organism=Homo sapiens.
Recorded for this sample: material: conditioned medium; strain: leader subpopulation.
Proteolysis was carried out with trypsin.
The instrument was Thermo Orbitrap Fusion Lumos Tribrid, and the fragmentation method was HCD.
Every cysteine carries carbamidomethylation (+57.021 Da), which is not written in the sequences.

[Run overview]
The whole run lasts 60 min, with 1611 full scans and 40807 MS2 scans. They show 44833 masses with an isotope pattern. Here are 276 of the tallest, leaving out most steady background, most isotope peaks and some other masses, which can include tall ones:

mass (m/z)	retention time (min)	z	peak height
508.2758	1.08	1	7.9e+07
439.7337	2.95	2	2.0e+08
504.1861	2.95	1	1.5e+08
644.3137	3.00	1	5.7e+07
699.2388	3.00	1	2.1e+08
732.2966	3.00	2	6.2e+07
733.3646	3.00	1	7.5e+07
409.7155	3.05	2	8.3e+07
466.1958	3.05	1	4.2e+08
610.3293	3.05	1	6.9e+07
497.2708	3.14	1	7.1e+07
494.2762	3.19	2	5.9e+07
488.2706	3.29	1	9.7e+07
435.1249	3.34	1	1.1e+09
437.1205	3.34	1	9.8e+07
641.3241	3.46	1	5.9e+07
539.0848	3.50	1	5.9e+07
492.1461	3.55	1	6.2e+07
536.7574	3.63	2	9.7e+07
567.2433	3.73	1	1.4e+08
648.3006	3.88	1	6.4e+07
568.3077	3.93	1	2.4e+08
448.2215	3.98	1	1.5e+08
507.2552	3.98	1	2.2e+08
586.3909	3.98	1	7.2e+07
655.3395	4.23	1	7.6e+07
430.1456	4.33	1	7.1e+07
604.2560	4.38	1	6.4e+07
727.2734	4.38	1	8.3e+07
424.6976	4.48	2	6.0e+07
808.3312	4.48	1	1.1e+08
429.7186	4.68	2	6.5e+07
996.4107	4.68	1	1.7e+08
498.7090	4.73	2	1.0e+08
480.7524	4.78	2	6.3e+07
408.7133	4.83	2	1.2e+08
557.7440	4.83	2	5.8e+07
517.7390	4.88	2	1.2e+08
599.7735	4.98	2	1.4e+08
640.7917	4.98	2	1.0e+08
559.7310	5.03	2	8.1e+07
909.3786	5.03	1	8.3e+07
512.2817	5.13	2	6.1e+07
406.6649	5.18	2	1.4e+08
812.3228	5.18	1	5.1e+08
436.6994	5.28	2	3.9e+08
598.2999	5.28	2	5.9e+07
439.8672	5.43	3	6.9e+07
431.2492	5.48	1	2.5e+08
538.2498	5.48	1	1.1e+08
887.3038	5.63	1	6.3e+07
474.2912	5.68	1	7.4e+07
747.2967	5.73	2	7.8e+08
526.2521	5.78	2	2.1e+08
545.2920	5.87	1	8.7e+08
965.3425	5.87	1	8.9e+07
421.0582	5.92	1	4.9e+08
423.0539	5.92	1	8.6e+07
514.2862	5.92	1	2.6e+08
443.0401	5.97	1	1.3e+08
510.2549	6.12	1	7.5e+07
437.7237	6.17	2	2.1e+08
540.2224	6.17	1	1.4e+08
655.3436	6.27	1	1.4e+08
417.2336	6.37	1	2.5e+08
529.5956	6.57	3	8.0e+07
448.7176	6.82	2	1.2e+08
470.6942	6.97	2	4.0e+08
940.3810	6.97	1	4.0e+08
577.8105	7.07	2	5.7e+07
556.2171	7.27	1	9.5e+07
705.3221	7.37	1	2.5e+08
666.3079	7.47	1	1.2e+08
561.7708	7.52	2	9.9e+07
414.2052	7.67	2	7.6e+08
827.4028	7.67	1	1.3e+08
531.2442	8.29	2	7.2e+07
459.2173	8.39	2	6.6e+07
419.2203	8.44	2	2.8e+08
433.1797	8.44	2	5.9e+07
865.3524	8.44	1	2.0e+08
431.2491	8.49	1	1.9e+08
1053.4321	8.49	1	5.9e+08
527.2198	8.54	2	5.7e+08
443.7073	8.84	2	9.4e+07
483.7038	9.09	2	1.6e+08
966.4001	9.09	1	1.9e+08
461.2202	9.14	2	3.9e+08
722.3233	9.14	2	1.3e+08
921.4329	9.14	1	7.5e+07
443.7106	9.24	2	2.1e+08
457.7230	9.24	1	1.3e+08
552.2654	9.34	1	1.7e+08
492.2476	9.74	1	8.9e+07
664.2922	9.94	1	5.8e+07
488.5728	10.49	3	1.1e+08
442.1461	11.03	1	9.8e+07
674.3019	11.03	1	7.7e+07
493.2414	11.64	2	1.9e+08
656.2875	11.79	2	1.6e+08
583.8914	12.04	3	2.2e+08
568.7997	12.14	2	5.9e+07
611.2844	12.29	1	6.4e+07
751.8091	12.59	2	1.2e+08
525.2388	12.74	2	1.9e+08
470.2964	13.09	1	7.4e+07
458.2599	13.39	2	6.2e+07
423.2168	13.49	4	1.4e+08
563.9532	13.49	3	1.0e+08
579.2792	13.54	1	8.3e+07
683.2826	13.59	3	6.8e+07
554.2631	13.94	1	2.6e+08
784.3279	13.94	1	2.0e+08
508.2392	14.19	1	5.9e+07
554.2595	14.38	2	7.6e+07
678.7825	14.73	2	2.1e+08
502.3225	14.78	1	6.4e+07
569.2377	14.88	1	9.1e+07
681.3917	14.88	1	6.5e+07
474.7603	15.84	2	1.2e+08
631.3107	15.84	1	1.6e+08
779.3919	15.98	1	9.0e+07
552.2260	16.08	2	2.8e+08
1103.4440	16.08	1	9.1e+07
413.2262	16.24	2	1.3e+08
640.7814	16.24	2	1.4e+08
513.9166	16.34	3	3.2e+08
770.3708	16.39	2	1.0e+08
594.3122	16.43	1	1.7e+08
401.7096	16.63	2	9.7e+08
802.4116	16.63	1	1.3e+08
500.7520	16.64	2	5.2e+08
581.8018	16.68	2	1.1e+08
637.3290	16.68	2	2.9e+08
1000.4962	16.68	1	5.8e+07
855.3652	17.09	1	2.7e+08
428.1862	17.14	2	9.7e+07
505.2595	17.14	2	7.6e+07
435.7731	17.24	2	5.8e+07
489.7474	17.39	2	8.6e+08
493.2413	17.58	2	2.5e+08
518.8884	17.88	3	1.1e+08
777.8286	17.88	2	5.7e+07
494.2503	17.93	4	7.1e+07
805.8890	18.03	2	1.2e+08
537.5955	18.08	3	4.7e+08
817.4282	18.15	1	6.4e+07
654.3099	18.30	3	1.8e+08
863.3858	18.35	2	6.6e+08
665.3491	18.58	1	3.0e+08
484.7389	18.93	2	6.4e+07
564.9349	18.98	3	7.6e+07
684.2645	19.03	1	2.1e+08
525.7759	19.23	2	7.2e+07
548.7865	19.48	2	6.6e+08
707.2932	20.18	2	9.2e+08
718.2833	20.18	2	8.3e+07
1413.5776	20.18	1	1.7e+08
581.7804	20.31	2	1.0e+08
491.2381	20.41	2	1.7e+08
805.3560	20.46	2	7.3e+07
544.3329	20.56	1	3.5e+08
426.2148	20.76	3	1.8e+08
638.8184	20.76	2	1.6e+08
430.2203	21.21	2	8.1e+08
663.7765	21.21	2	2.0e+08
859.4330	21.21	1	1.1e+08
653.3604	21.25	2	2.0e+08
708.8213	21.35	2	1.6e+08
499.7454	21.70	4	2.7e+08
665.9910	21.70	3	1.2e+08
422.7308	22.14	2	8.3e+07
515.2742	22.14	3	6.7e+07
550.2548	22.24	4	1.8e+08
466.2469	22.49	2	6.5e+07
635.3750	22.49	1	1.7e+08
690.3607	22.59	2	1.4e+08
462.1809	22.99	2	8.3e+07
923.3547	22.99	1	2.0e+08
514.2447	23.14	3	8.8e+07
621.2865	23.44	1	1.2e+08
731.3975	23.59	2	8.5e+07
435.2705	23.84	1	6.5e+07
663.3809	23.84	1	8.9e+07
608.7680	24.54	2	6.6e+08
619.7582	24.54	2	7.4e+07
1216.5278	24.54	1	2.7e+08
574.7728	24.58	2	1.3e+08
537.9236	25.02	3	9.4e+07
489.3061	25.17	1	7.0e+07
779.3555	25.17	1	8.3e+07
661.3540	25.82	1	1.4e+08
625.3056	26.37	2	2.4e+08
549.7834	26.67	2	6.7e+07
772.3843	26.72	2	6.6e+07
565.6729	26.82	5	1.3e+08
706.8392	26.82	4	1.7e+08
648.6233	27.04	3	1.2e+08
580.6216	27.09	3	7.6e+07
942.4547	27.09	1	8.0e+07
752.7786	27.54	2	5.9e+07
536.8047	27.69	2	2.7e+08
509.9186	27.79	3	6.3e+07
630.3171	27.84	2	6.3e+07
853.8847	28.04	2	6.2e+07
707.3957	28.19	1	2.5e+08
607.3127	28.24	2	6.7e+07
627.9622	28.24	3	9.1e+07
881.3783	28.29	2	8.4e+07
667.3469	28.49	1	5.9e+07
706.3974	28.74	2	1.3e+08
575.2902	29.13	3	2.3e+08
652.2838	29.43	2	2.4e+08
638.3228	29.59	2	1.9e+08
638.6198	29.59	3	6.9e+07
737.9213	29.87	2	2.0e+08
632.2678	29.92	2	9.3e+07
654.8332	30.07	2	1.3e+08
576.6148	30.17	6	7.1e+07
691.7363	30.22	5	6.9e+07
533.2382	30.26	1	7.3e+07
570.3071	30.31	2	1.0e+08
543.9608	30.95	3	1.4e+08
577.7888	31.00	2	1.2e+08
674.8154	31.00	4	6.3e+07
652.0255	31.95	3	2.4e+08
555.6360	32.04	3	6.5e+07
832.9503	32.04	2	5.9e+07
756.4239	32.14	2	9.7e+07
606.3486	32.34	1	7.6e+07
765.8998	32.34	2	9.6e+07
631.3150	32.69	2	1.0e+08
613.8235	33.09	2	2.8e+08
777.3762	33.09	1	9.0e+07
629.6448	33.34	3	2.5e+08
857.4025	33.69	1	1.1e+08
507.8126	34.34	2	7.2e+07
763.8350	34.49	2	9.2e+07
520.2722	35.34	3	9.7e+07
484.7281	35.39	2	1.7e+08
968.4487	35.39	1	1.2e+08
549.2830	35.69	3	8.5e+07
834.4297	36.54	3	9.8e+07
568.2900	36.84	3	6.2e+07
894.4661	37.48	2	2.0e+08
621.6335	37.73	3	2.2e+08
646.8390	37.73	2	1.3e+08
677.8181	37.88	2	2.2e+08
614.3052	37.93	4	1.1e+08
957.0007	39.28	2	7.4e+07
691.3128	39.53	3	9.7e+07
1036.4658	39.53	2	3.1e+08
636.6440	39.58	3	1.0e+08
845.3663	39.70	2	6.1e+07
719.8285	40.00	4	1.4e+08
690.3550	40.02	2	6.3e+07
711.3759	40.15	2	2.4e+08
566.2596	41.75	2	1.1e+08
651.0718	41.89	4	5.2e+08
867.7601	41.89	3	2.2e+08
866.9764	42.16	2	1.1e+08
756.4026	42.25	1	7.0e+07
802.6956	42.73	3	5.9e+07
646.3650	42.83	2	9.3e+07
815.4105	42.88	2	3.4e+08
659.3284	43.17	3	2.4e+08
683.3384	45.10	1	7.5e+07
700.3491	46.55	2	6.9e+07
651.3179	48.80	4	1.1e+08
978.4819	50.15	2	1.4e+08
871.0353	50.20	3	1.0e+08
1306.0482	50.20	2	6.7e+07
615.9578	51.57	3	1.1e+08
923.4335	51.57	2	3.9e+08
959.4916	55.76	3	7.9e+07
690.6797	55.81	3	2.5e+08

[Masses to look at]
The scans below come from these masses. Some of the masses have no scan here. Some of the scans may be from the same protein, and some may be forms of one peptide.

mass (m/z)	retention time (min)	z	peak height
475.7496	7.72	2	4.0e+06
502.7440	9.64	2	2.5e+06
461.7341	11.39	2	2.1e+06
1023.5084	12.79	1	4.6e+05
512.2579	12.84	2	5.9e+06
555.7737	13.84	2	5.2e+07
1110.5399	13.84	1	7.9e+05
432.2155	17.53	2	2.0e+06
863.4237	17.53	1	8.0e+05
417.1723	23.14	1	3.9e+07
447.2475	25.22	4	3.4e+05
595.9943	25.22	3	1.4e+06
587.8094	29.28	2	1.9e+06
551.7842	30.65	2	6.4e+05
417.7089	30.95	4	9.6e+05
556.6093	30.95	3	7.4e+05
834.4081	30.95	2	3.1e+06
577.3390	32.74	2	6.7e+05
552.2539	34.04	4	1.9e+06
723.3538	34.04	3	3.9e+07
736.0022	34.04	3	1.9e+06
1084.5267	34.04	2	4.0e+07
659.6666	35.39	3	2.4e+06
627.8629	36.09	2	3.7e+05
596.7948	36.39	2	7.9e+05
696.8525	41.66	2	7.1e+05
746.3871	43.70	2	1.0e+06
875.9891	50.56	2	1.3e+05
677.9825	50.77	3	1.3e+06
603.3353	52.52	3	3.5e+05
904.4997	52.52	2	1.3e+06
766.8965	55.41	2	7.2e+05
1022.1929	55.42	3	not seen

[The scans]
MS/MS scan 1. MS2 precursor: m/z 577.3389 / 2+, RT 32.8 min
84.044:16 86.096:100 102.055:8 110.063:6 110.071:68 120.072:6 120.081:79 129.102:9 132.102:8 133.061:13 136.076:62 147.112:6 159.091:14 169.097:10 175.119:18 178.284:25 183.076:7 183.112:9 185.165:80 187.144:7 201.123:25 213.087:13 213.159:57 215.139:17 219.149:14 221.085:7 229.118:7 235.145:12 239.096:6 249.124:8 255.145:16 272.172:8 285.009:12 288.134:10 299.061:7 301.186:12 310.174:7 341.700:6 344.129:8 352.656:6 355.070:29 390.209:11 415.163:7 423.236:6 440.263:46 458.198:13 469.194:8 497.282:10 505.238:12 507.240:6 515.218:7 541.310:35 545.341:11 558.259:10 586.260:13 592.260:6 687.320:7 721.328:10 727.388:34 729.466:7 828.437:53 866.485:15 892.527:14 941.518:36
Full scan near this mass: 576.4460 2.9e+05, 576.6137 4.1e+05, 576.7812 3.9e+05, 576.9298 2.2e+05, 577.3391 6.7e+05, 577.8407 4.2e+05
Likeliest peptide: IVITWTPAPR [confident]
Source protein: Fibronectin (FN1, P02751)
Annotated peaks: 86.096 imm(L/I), 159.091 imm(W), 169.097 int. PA, 175.119 y1, 185.165 a2, 187.144 int. IT-CO, 213.159 b2, 215.139 int. IT, 255.145 y2-NH3, 272.172 y2, 288.134 int. TW, 423.236 y4-NH3, 440.263 y4, 541.310 y5, 727.388 y6, 828.437 y7, 941.518 y8

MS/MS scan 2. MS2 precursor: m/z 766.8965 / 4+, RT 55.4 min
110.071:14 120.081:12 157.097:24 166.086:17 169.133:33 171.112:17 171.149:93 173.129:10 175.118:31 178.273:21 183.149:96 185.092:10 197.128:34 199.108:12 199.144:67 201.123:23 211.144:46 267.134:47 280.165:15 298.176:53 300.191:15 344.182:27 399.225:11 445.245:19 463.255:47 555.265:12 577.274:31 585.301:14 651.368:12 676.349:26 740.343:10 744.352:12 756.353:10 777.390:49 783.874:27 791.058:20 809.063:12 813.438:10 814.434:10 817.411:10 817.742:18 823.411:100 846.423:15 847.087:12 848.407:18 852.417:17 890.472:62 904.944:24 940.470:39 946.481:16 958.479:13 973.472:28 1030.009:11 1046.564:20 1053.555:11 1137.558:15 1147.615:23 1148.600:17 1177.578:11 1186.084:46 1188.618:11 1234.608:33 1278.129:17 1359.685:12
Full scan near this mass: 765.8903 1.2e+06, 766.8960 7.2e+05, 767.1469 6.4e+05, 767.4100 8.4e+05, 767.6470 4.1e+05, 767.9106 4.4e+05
Likeliest peptide: VVTPLSPPTNLHLEANPDTGVLTVSWER + a sodium ion in place of a proton (+21.982 Da) (site open) [fairly confident]
Source protein: Fibronectin (FN1, P02751)
Annotated peaks: 110.071 imm(H), 157.097 int. GV, 171.112 int. TP-CO, 171.149 a2, 173.129 int. VT-CO, 175.118 y1, 183.149 int. PL-CO, 185.092 int. SP, 199.108 int. TP, 199.144 b2, 201.123 int. VT, 211.144 int. PL, 280.165 int. VTP-H2O, 298.176 int. VTP, 300.191 b3, 399.225 int. TPLS, 577.274 y4, 676.349 y5, 777.390 y6, 783.874 y14^2, 791.058 y21^3, 823.411 y22^3, 848.407 y15^2, 852.417 y23^3, 890.472 y7, 904.944 y16^2, 973.472 y17^2, 1030.009 y18^2, 1046.564 y9, 1137.558 y20^2, 1147.615 y10, 1177.578 y21-NH3^2, 1186.084 y21^2, 1234.608 y22^2, 1278.129 y23^2

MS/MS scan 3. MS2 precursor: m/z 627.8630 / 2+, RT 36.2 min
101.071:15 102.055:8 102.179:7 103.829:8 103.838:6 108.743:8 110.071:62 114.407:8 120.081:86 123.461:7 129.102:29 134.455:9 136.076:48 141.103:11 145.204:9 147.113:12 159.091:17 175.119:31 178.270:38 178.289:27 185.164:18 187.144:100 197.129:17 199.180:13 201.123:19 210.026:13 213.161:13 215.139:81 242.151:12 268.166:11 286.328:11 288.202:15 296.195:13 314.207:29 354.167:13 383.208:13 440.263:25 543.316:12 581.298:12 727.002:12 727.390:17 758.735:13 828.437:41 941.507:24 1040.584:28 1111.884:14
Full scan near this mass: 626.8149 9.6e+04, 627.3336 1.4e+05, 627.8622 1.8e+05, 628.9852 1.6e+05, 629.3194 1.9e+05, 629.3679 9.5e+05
Compared with scan 1, the neutral mass is about 101.05 Da heavier. Recurring here: that scan's y1, y4, y6, y7 and y8. Moved by the same mass: that scan's b2 to 314.207 (b3 here).
Likeliest peptide: TIVITWTPAPR [confident]
Source protein: Fibronectin (FN1, P02751)
Annotated peaks: 159.091 imm(W), 175.119 y1, 185.164 int. IV-CO, 187.144 a2, 197.129 b2-H2O, 213.161 int. IV, 215.139 b2, 296.195 b3-H2O, 314.207 b3, 440.263 y4, 727.390 y6, 828.437 y7, 941.507 y8, 1040.584 y9

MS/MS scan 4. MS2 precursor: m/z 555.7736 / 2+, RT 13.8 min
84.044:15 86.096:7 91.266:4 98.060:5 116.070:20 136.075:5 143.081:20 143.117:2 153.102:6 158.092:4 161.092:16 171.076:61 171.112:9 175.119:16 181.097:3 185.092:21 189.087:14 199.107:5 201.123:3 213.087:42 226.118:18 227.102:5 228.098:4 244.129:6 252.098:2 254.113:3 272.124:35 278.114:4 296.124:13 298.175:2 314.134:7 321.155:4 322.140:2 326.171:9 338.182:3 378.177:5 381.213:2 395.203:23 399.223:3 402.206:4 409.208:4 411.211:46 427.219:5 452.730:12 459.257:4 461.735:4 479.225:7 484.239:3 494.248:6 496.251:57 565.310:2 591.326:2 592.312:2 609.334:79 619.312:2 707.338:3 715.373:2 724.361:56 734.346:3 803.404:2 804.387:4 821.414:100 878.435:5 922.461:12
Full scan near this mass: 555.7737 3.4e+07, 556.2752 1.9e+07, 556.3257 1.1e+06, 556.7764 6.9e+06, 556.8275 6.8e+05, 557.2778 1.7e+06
Likeliest peptide: STTPDITGYR [confident]
Source protein: Fibronectin (FN1, P02751)
Annotated peaks: 86.096 imm(L/I), 136.075 imm(Y), 158.092 y1-NH3, 161.092 a2, 171.076 b2-H2O, 171.112 int. TP-CO, 175.119 y1, 181.097 int. TP-H2O, 185.092 int. PD-CO, 189.087 b2, 199.107 int. TP, 213.087 int. PD, 272.124 b3-H2O, 296.124 int. TPD-H2O, 314.134 int. TPD, 321.155 y2-NH3, 322.140 int. TGY, 326.171 int. PDI, 338.182 y2, 378.177 y3-NH3, 395.203 y3, 402.206 y7-H2O^2, 411.211 y7^2, 427.219 int. TPDI, 452.730 y8-H2O^2, 461.735 y8^2, 479.225 y4-NH3, 484.239 int. PDITG, 496.251 y4, 591.326 y5-H2O, 592.312 y5-NH3, 609.334 y5, 707.338 y6-NH3, 724.361 y6, 803.404 y7-H2O, 804.387 y7-NH3, 821.414 y7, 922.461 y8

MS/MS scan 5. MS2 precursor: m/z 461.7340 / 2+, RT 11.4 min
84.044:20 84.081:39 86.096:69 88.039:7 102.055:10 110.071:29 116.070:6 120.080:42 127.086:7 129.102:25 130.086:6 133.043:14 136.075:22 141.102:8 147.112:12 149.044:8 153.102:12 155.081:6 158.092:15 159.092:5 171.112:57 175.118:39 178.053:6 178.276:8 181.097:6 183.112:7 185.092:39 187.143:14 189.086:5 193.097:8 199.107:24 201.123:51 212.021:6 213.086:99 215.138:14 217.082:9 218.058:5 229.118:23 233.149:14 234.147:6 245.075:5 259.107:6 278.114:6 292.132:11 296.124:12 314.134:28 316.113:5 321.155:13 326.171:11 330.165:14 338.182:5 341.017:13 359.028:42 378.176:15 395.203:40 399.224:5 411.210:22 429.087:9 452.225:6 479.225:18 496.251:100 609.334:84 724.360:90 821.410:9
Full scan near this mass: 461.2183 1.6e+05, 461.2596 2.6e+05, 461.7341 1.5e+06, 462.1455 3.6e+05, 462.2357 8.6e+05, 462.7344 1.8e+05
Relative to scan 4, this peptide measures about 188.08 Da lighter. Shared peaks include scan 4's y1, y2, y3, y4, y5, y6, y7 and y7^2.
Likeliest peptide: TPDITGYR [confident]
Source protein: Fibronectin (FN1, P02751)
Annotated peaks: 86.096 imm(L/I), 88.039 imm(D), 136.075 imm(Y), 158.092 y1-NH3, 171.112 a2, 175.118 y1, 181.097 b2-H2O, 185.092 int. PD-CO, 187.143 int. IT-CO, 199.107 b2, 201.123 int. DI-CO, 213.086 int. PD, 215.138 int. IT, 229.118 int. DI, 296.124 b3-H2O, 314.134 b3, 321.155 y2-NH3, 326.171 int. PDI, 330.165 int. DIT, 338.182 y2, 378.176 y3-NH3, 395.203 y3, 411.210 y7^2, 479.225 y4-NH3, 496.251 y4, 609.334 y5, 724.360 y6, 821.410 y7

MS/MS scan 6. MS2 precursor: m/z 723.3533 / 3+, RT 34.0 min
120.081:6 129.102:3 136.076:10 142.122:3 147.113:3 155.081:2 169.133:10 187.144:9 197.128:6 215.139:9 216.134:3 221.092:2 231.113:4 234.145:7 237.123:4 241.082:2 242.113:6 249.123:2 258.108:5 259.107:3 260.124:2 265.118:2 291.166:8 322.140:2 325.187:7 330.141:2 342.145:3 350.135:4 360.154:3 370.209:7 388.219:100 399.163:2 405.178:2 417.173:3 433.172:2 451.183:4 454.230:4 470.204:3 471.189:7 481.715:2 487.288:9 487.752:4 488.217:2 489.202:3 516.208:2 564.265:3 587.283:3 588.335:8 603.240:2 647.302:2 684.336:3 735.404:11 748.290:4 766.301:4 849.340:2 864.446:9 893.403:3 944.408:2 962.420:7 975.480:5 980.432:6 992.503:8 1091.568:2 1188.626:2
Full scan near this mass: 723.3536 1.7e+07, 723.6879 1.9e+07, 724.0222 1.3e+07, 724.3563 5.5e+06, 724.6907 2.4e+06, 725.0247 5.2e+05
Likeliest peptide: ITYGETGGNSPVQEFTVPGSK [confident]
Source protein: Fibronectin (FN1, P02751)
Annotated peaks: 120.081 imm(F), 129.102 y1-H2O, 136.076 imm(Y), 147.113 y1, 155.081 int. PG, 187.144 a2, 197.128 b2-H2O, 215.139 b2, 216.134 y2-H2O, 221.092 int. YG, 231.113 int. FT-H2O, 234.145 y2, 237.123 int. TY-CO, 242.113 int. PGS, 249.123 int. FT, 258.108 int. QE, 265.118 int. TY, 291.166 y3, 322.140 int. TYG, 325.187 int. PVQ, 330.141 int. TGGN, 350.135 int. YGE, 370.209 y4-H2O, 388.219 y4, 405.178 int. QEF, 451.183 int. TYGE, 454.230 int. PVQE, 487.288 y5, 487.752 y9-H2O^2, 564.265 b5, 588.335 y6, 647.302 b6-H2O, 735.404 y7, 864.446 y8, 893.403 b9, 962.420 b10-H2O, 975.480 y9-NH3, 980.432 b10, 992.503 y9, 1091.568 y10, 1188.626 y11

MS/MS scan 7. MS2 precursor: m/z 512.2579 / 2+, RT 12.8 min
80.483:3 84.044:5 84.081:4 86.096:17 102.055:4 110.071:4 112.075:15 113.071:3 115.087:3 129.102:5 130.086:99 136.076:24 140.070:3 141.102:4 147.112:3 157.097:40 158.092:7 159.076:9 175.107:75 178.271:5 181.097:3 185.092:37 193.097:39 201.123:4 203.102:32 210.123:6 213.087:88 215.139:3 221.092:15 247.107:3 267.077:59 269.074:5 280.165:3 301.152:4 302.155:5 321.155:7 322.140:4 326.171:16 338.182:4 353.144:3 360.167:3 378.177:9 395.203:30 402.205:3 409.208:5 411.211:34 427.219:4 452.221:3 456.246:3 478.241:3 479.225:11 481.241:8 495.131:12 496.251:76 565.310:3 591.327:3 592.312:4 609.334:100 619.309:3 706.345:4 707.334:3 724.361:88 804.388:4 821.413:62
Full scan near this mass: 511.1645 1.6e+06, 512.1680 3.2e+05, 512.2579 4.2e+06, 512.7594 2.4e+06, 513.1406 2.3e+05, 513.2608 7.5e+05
Compared with scan 4, the neutral mass is about 87.03 Da lighter. Recurring here: scan 4's y2, y3, y4, y5, y6, y7 and y7^2.
Likeliest peptide: TTPDITGYR [confident]
Source protein: Fibronectin (FN1, P02751)
Annotated peaks: 86.096 imm(L/I), 136.076 imm(Y), 158.092 y1-NH3, 159.076 int. TG, 175.107 a2, 185.092 b2-H2O, 193.097 int. GY-CO, 203.102 b2, 213.087 int. PD, 215.139 int. IT, 221.092 int. GY, 321.155 y2-NH3, 322.140 int. TGY, 326.171 int. PDI, 338.182 y2, 378.177 y3-NH3, 395.203 y3, 402.205 y7-H2O^2, 411.211 y7^2, 427.219 int. TPDI, 478.241 y4-H2O, 479.225 y4-NH3, 496.251 y4, 591.327 y5-H2O, 592.312 y5-NH3, 609.334 y5, 706.345 y6-H2O, 707.334 y6-NH3, 724.361 y6, 804.388 y7-NH3, 821.413 y7

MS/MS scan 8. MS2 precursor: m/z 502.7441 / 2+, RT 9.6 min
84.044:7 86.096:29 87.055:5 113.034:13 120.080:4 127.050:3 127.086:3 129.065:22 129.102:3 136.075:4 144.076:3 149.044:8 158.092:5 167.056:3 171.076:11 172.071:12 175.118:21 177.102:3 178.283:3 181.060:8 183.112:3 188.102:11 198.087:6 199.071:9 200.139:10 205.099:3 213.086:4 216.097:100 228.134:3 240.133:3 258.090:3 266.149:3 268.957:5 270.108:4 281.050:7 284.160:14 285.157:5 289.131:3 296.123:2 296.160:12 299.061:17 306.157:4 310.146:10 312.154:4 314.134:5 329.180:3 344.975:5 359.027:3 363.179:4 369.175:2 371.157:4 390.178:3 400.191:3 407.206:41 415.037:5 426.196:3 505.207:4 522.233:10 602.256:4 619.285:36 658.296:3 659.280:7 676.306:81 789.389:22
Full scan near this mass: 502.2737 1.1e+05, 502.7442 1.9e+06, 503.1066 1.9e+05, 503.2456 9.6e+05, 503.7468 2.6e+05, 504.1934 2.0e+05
Likeliest peptide: TNIGPDTMR [confident]
Source protein: Fibronectin (FN1, P02751)
Annotated peaks: 86.096 imm(L/I), 87.055 imm(N), 158.092 y1-NH3, 175.118 y1, 188.102 a2, 198.087 b2-H2O, 199.071 b2-NH3, 200.139 int. NI-CO, 213.086 int. PD, 216.097 b2, 228.134 int. NI, 270.108 int. GPD, 285.157 int. NIG, 289.131 y2-NH3, 296.123 int. PDT-H2O, 306.157 y2, 310.146 y5^2, 312.154 b3-NH3, 314.134 int. PDT, 329.180 b3, 369.175 b4-NH3, 371.157 int. GPDT, 390.178 y3-NH3, 407.206 y3, 505.207 y4-NH3, 522.233 y4, 602.256 y5-NH3, 619.285 y5, 658.296 y6-H2O, 659.280 y6-NH3, 676.306 y6, 789.389 y7

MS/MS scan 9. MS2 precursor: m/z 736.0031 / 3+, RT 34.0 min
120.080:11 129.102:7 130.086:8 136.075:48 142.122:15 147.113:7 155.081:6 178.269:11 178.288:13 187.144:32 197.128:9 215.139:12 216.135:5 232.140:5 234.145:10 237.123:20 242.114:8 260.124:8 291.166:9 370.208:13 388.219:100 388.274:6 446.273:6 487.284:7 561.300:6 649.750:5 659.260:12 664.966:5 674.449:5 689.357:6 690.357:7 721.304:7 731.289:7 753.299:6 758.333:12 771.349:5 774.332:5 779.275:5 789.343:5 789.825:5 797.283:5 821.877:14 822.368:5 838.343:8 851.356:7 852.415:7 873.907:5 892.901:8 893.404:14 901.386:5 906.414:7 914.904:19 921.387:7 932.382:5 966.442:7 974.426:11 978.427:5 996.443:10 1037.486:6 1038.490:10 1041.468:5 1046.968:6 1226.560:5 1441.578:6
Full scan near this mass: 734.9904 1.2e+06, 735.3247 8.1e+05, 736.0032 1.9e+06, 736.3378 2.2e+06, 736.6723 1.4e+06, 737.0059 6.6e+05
Compared with scan 6, this peptide measures about 37.95 Da heavier. Recurring here: that scan's b2, b9, y1, y2, y3, y4 and y5. Moved by the same mass: scan 6's y11 to 1226.560.
Likeliest peptide: ITYGETGGNSPVQEFTVPGSK + a calcium ion in place of two protons (+37.947 Da) (site open) [fairly confident]
Source protein: Fibronectin (FN1, P02751)
Annotated peaks: 120.080 imm(F), 129.102 y1-H2O, 130.086 y1-NH3, 136.075 imm(Y), 147.113 y1, 155.081 int. PG, 187.144 a2, 197.128 b2-H2O, 215.139 b2, 216.135 y2-H2O, 234.145 y2, 242.114 int. PGS, 291.166 y3, 370.208 y4-H2O, 388.219 y4, 487.284 y5, 771.349 y15^2, 821.877 y16^2, 893.404 b9, 914.904 y18^2, 996.443 y19^2, 1046.968 y20^2, 1226.560 y11

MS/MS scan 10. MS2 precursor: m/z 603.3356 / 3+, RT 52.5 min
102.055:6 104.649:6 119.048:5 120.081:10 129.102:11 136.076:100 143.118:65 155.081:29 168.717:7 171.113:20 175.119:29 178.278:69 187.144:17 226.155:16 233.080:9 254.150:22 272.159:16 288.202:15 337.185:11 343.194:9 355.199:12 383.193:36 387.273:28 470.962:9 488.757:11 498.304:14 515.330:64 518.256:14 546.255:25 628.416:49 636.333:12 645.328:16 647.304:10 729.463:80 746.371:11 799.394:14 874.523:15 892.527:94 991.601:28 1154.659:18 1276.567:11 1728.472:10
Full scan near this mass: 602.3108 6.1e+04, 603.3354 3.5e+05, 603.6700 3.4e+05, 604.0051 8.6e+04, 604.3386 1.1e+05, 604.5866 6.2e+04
Likeliest peptide: GLTPGVEYVYTIQVLR [confident]
Source protein: Fibronectin (FN1, P02751)
Annotated peaks: 102.055 imm(E), 136.076 imm(Y), 143.118 a2, 155.081 int. PG, 171.113 b2, 175.119 y1, 254.150 b3-H2O, 272.159 b3, 288.202 y2, 355.199 int. TPGV, 383.193 int. PGVE, 387.273 y3, 498.304 y4-NH3, 515.330 y4, 546.255 int. PGVEY, 628.416 y5, 636.333 b7-H2O, 645.328 int. PGVEYV, 729.463 y6, 799.394 b8-H2O, 874.523 y7-H2O, 892.527 y7, 991.601 y8, 1154.659 y9

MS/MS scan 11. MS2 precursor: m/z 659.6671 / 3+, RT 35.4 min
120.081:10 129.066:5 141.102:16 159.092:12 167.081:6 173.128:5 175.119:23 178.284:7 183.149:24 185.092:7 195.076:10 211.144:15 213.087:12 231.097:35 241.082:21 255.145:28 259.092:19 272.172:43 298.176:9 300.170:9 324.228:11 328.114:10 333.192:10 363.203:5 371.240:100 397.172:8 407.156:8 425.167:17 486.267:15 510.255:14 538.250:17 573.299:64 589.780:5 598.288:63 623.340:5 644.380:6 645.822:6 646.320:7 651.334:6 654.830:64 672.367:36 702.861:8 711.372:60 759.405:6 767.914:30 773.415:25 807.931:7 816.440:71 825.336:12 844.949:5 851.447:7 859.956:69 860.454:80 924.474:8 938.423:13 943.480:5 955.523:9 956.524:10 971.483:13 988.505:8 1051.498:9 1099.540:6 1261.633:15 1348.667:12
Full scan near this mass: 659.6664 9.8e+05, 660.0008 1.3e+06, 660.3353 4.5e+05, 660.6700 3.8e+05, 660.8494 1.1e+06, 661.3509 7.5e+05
Likeliest peptide: unidentified

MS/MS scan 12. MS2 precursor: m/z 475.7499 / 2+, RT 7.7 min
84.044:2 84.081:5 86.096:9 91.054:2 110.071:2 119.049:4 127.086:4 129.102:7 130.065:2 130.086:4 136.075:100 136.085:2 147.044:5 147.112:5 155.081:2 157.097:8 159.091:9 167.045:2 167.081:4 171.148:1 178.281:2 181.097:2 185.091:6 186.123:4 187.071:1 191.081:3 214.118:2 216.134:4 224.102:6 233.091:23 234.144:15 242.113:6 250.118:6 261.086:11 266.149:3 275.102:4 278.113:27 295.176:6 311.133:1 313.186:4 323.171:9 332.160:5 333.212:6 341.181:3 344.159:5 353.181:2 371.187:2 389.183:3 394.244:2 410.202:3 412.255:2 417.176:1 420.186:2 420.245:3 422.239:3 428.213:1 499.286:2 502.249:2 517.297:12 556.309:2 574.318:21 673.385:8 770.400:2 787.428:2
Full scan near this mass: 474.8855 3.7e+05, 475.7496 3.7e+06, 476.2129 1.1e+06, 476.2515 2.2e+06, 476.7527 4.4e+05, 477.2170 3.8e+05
Likeliest peptide: YNVGPSVSK [confident]
Source protein: Fibronectin (FN1, P02751)
Annotated peaks: 84.081 imm(K-NH3), 127.086 int. GP-CO, 129.102 y1-H2O, 130.086 y1-NH3, 136.075 imm(Y), 147.112 y1, 155.081 int. GP, 157.097 int. VG, 167.081 int. PS-H2O, 185.091 int. PS, 186.123 int. NV-CO, 214.118 int. NV, 216.134 y2-H2O, 224.102 int. GPS-H2O, 234.144 y2, 242.113 int. GPS, 250.118 a2, 261.086 b2-NH3, 278.113 b2, 333.212 y3, 341.181 int. VGPS, 417.176 b4-NH3, 420.245 y4, 499.286 y5-H2O, 517.297 y5, 556.309 y6-H2O, 574.318 y6, 673.385 y7, 770.400 y8-NH3, 787.428 y8

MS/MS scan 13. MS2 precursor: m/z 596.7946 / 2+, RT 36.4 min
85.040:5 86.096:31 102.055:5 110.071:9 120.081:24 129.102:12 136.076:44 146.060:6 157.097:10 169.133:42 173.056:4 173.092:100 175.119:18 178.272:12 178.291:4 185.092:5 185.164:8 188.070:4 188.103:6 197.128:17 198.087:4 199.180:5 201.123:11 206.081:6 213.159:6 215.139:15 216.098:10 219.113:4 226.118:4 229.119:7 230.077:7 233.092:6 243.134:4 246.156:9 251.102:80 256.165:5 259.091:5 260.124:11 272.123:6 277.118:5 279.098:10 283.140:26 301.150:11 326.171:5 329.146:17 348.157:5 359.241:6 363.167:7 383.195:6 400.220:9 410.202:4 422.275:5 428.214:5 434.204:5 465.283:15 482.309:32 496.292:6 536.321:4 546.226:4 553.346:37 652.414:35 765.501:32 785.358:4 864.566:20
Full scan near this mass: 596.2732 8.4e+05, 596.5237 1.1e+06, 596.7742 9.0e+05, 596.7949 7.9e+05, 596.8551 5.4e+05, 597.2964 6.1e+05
Likeliest peptide: NTFAEVTGLSPG [tentative]
Source protein: Fibronectin (FN1, P02751), if the peptide is right
Annotated peaks: 86.096 imm(L/I), 102.055 imm(E), 120.081 imm(F), 173.092 y2, 188.103 a2, 198.087 b2-H2O, 216.098 b2, 260.124 y3, 348.157 int. FAE, 363.167 b3, 434.204 b4

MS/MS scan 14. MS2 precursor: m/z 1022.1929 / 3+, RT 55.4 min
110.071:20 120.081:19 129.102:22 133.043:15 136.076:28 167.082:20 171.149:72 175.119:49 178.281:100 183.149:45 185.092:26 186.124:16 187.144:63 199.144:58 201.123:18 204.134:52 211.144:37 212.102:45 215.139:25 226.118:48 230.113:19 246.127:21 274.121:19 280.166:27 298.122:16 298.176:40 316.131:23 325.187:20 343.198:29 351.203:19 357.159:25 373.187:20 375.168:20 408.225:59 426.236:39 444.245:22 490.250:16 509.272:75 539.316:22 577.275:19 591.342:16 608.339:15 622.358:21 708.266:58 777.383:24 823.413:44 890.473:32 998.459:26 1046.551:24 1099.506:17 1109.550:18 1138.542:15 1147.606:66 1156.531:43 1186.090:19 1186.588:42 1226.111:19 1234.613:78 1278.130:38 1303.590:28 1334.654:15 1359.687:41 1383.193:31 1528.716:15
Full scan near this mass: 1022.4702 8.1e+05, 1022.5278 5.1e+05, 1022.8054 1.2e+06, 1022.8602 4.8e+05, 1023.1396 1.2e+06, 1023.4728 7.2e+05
Same neutral mass as scan 2, in a different charge state and at about the same time. A modification may sit on another residue here, which would move the fragments between the two sites. The peaks in common include that scan's y4, y6, y7, y9, y10, y21^2, y22^2 and y23^2.
Likeliest peptide: VVTPLSPPTNLHLEANPDTGVLTVSWER + a sodium ion in place of a proton (+21.982 Da) (site open) [fairly confident]
Source protein: Fibronectin (FN1, P02751)
Annotated peaks: 110.071 imm(H), 171.149 a2, 175.119 y1, 199.144 b2, 280.166 int. VTP-H2O, 298.176 int. VTP, 373.187 int. VSW, 426.236 int. PTNL, 577.275 y4, 777.383 y6, 890.473 y7, 1046.551 y9, 1147.606 y10, 1186.090 y21^2, 1186.588 b23-NH3^2, 1226.111 y22-NH3^2, 1234.613 y22^2, 1278.130 y23^2, 1334.654 y24^2, 1359.687 y12, 1383.193 y25^2

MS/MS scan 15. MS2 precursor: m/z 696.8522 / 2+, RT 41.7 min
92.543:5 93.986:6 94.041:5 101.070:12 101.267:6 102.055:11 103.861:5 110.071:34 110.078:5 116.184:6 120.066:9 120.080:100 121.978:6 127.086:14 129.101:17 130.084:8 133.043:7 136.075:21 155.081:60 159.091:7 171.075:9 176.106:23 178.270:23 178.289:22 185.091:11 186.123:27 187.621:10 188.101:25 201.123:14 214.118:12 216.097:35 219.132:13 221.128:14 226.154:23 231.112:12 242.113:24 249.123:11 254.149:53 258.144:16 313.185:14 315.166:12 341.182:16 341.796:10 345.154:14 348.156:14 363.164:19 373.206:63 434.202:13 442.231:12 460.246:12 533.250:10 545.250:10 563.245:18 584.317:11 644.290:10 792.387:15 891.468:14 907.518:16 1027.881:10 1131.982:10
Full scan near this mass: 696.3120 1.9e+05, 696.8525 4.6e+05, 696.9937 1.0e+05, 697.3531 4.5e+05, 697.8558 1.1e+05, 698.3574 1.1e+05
Likeliest peptide: NTFAEVTGLSPGVT [confident]
Source protein: Fibronectin (FN1, P02751)
Annotated peaks: 102.055 y1-H2O, 120.066 y1, 120.080 imm(F), 188.101 a2, 201.123 y2-H2O, 216.097 b2, 219.132 y2, 242.113 int. SPG, 254.149 int. PGV, 258.144 y3-H2O, 341.182 int. SPGV, 345.154 b3-H2O, 348.156 int. FAE, 363.164 b3, 373.206 y4, 434.202 b4, 442.231 y5-H2O, 563.245 b5

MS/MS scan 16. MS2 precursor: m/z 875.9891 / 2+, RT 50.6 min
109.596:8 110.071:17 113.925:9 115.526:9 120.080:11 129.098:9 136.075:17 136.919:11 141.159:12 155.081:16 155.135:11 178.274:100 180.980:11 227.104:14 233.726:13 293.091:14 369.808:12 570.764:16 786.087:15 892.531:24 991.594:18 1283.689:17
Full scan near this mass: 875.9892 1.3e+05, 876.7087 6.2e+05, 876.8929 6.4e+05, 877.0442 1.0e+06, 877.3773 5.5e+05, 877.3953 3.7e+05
Likeliest peptide: LTPGVEYVYTIQVLR [tentative]
Source protein: Fibronectin (FN1, P02751), if the peptide is right
Annotated peaks: 136.075 imm(Y), 892.531 y7, 991.594 y8, 1283.689 y10

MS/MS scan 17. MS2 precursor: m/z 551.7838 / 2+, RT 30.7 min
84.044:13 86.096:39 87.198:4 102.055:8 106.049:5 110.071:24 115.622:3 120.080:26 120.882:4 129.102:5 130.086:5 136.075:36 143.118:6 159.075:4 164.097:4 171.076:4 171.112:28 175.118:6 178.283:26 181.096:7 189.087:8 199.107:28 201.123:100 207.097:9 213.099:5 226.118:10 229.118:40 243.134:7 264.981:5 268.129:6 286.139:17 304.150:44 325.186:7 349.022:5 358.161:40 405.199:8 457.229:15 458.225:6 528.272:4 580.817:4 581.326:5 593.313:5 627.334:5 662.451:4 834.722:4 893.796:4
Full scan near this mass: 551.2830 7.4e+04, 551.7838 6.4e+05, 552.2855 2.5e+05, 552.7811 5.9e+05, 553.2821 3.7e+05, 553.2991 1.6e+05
Likeliest peptide: DLEVVAATPTS [confident]
Source protein: Fibronectin (FN1, P02751)
Annotated peaks: 84.044 imm(E-H2O), 86.096 imm(L/I), 102.055 imm(E), 106.049 y1, 143.118 int. VA-CO, 171.112 int. VA, 181.096 int. TP-H2O, 189.087 y2-H2O, 199.107 int. TP, 201.123 a2, 207.097 y2, 229.118 b2, 243.134 int. LE, 286.139 y3-H2O, 304.150 y3, 358.161 b3, 405.199 y4, 457.229 b4, 458.225 y5-H2O, 627.334 b6

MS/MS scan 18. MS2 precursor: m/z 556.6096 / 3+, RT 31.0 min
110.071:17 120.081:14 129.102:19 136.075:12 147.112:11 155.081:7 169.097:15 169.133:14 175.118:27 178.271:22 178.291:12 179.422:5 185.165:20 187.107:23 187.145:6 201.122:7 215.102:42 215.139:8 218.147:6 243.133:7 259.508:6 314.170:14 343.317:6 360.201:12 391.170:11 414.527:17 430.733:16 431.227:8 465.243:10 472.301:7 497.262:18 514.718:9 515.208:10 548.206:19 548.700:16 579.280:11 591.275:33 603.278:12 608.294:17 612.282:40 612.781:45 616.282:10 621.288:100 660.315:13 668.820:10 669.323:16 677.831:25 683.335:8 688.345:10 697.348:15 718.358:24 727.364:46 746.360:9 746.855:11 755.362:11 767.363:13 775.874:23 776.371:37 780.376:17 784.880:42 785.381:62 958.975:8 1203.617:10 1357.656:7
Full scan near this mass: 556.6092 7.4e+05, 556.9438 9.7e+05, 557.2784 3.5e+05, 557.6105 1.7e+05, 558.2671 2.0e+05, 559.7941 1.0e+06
Likeliest peptide: VDVIPVNLPGEHGQR plus a calcium ion in place of two protons (+37.947 Da), site not determined [fairly confident]
Source protein: Fibronectin (FN1, P02751)
Annotated peaks: 110.071 imm(H), 155.081 int. PG, 175.118 y1, 187.107 a2, 215.102 b2, 314.170 b3, 360.201 y3, 497.262 y4, 514.718 y9-NH3^2, 612.282 y11-H2O^2, 612.781 y11-NH3^2, 621.288 y11^2, 668.820 y12-H2O^2, 669.323 y12-NH3^2, 677.831 y12^2, 683.335 b13^2, 718.358 y13-H2O^2, 727.364 y13^2, 775.874 y14-H2O^2, 776.371 y14-NH3^2, 784.880 y14^2, 785.381 y14^2 iso1

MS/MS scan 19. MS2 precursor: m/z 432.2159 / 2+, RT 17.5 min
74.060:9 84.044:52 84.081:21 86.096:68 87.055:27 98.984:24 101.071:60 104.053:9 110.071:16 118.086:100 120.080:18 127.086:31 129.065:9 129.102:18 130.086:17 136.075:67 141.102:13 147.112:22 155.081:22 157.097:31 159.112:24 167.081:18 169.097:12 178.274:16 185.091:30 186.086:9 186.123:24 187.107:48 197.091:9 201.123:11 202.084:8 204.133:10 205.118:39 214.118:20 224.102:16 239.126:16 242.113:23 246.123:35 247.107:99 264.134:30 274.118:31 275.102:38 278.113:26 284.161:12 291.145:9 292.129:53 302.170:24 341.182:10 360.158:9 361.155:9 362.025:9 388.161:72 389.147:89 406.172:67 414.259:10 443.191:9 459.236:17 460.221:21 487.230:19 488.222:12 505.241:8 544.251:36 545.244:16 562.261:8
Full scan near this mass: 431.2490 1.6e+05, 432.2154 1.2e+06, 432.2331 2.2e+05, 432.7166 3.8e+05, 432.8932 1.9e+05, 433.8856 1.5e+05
Likeliest peptide: QYNVGPSV [confident]
Source protein: Fibronectin (FN1, P02751)
Annotated peaks: 84.044 imm(Q-NH3), 87.055 imm(N), 101.071 a1, 118.086 y1, 127.086 int. GP-CO, 129.102 int. VG-CO, 136.075 imm(Y), 155.081 int. GP, 157.097 int. VG, 167.081 int. PS-H2O, 185.091 int. PS, 186.123 int. NV-CO, 187.107 y2-H2O, 205.118 y2, 214.118 int. NV, 224.102 int. GPS-H2O, 242.113 int. GPS, 264.134 a2, 274.118 b2-H2O, 275.102 b2-NH3, 278.113 int. YN, 284.161 y3-H2O, 292.129 b2, 302.170 y3, 341.182 y4-H2O, 388.161 b3-H2O, 389.147 b3-NH3, 406.172 b3, 487.230 b4-H2O, 505.241 b4, 544.251 b5-H2O, 562.261 b5

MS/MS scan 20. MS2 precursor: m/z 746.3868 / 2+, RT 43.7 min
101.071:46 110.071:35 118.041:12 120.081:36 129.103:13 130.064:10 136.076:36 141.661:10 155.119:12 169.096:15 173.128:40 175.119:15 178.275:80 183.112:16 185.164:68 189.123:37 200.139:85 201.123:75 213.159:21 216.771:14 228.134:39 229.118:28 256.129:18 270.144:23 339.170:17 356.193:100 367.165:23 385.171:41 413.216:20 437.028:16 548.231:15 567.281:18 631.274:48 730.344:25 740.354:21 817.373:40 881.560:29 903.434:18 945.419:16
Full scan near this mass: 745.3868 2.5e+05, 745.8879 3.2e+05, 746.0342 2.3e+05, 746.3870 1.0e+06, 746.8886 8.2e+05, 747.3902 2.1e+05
Likeliest peptide: NLQPASEYTVSLVA [fairly confident]
Source protein: Fibronectin (FN1, P02751)
Annotated peaks: 101.071 imm(Q), 136.076 imm(Y), 189.123 y2, 200.139 a2, 228.134 b2, 256.129 int. PAS, 339.170 b3-NH3, 356.193 b3, 385.171 int. PASE, 548.231 int. PASEY, 740.354 b7

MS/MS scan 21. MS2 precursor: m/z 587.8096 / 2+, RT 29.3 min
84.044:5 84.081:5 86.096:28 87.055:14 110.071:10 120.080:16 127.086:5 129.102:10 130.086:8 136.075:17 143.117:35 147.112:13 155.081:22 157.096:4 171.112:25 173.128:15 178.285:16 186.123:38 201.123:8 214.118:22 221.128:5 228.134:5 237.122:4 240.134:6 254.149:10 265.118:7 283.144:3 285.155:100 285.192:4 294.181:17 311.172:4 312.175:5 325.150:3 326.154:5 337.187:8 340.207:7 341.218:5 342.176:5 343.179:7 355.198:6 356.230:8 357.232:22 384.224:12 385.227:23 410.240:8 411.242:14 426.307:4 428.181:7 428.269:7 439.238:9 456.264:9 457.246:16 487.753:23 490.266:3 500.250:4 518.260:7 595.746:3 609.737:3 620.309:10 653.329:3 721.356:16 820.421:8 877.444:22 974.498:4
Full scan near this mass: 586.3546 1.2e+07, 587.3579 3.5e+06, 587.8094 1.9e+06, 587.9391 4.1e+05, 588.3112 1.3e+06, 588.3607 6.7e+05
Likeliest peptide: LSPGVTYYFK [confident]
Source protein: Fibronectin (FN1, P02751)
Annotated peaks: 84.081 imm(K-NH3), 86.096 imm(L/I), 120.080 imm(F), 129.102 y1-H2O, 130.086 y1-NH3, 136.075 imm(Y), 147.112 y1, 173.128 a2, 201.123 b2, 254.149 int. PGV, 294.181 y2, 337.187 b4-H2O, 355.198 b4, 428.181 int. TYY, 457.246 y3, 487.753 y8^2, 518.260 int. PGVTY, 620.309 y4, 721.356 y5, 820.421 y6, 877.444 y7, 974.498 y8

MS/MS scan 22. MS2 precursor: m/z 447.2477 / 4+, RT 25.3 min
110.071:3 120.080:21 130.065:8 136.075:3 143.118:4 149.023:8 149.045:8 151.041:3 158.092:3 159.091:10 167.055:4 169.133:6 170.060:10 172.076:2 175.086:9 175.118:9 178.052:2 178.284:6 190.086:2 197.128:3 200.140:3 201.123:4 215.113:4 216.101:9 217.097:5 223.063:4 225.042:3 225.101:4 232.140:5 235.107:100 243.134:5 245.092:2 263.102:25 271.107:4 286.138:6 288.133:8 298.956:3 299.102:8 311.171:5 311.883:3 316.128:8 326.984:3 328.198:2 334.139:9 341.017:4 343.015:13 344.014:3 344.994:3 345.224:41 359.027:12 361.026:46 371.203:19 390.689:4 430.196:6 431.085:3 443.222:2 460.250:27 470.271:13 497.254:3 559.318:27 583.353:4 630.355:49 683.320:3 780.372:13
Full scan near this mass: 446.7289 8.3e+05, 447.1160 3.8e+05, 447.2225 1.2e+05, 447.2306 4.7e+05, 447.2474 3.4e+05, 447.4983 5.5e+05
Likeliest peptide: RVDVIPVNLPGEHGQR [fairly confident]
Source protein: Fibronectin (FN1, P02751)
Annotated peaks: 110.071 imm(H), 120.080 b2-NH3^2, 158.092 y1-NH3, 175.118 y1, 371.203 b3, 390.689 y7^2, 470.271 b4, 497.254 y4, 583.353 b5, 683.320 y6, 780.372 y7

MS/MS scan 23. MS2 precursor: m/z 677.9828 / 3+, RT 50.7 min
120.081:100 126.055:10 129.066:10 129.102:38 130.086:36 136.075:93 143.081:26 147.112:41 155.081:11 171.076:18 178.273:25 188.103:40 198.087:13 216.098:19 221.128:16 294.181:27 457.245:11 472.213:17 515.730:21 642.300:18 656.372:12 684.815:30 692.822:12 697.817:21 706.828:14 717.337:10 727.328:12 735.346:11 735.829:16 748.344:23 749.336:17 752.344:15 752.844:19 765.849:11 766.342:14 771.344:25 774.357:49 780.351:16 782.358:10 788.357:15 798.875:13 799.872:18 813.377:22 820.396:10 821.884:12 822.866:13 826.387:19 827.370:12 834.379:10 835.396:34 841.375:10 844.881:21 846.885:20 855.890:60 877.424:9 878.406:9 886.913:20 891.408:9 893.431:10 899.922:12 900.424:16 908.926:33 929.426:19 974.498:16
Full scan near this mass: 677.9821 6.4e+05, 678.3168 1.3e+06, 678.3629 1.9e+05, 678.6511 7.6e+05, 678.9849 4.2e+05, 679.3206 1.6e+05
Likeliest peptide: no confident match

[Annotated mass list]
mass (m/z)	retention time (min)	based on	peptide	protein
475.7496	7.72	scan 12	YNVGPSVSK	FN1
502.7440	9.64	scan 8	TNIGPDTMR	FN1
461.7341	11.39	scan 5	TPDITGYR	FN1
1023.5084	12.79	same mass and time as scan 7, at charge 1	TTPDITGYR	FN1
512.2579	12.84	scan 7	TTPDITGYR	FN1
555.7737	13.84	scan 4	STTPDITGYR	FN1
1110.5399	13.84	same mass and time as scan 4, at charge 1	STTPDITGYR	FN1
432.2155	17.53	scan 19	QYNVGPSV	FN1
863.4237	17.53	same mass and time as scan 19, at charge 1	QYNVGPSV	FN1
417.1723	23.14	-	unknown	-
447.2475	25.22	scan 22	RVDVIPVNLPGEHGQR	FN1
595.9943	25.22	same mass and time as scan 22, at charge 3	RVDVIPVNLPGEHGQR	FN1
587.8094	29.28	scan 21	LSPGVTYYFK	FN1
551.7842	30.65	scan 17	DLEVVAATPTS	FN1
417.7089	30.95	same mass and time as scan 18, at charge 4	VDVIPVNLPGEHGQR and a calcium ion in place of two protons (+37.947 Da), position not fixed by the fragments	FN1
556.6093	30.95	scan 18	VDVIPVNLPGEHGQR, carrying a calcium ion in place of two protons (+37.947 Da) at an undetermined site	FN1
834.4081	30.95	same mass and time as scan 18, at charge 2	VDVIPVNLPGEHGQR and a calcium ion in place of two protons (+37.947 Da), position not fixed by the fragments	FN1
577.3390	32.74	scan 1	IVITWTPAPR	FN1
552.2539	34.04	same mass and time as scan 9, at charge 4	ITYGETGGNSPVQEFTVPGSK with a calcium ion in place of two protons (+37.947 Da) (unlocalised)	FN1
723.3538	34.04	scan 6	ITYGETGGNSPVQEFTVPGSK	FN1
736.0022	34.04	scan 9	ITYGETGGNSPVQEFTVPGSK plus a calcium ion in place of two protons (+37.947 Da), site not determined	FN1
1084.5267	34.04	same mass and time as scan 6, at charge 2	ITYGETGGNSPVQEFTVPGSK	FN1
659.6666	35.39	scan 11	unknown	-
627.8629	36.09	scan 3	TIVITWTPAPR	FN1
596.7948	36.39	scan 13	NTFAEVTGLSPG (uncertain)	FN1, if the peptide is right
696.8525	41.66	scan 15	NTFAEVTGLSPGVT	FN1
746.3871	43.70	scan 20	NLQPASEYTVSLVA	FN1
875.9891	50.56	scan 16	LTPGVEYVYTIQVLR (uncertain)	FN1, if the peptide is right
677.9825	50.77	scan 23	unknown	-
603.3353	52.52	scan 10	GLTPGVEYVYTIQVLR	FN1
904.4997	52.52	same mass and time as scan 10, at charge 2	GLTPGVEYVYTIQVLR	FN1
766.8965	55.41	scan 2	VVTPLSPPTNLHLEANPDTGVLTVSWER with a sodium ion in place of a proton (+21.982 Da); the site is not settled	FN1
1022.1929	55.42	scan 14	VVTPLSPPTNLHLEANPDTGVLTVSWER, carrying a sodium ion in place of a proton (+21.982 Da) at an undetermined site	FN1

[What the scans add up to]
- Scans 1, 2, 3, 4, 5, 6, 7, 8, 9, 10, 12, 14, 15, 17, 18, 19, 20, 21 and 22: 17 peptides of Fibronectin (FN1, P02751). These scans cover residues 938-953, 959-976, 1041-1050, 1055-1068, 1102-1112, 1142-1157, 1170-1207, 1367-1375, 1544-1554 and 1571-1591 of its 2477 residues. Scans 13 and 16 may belong here too.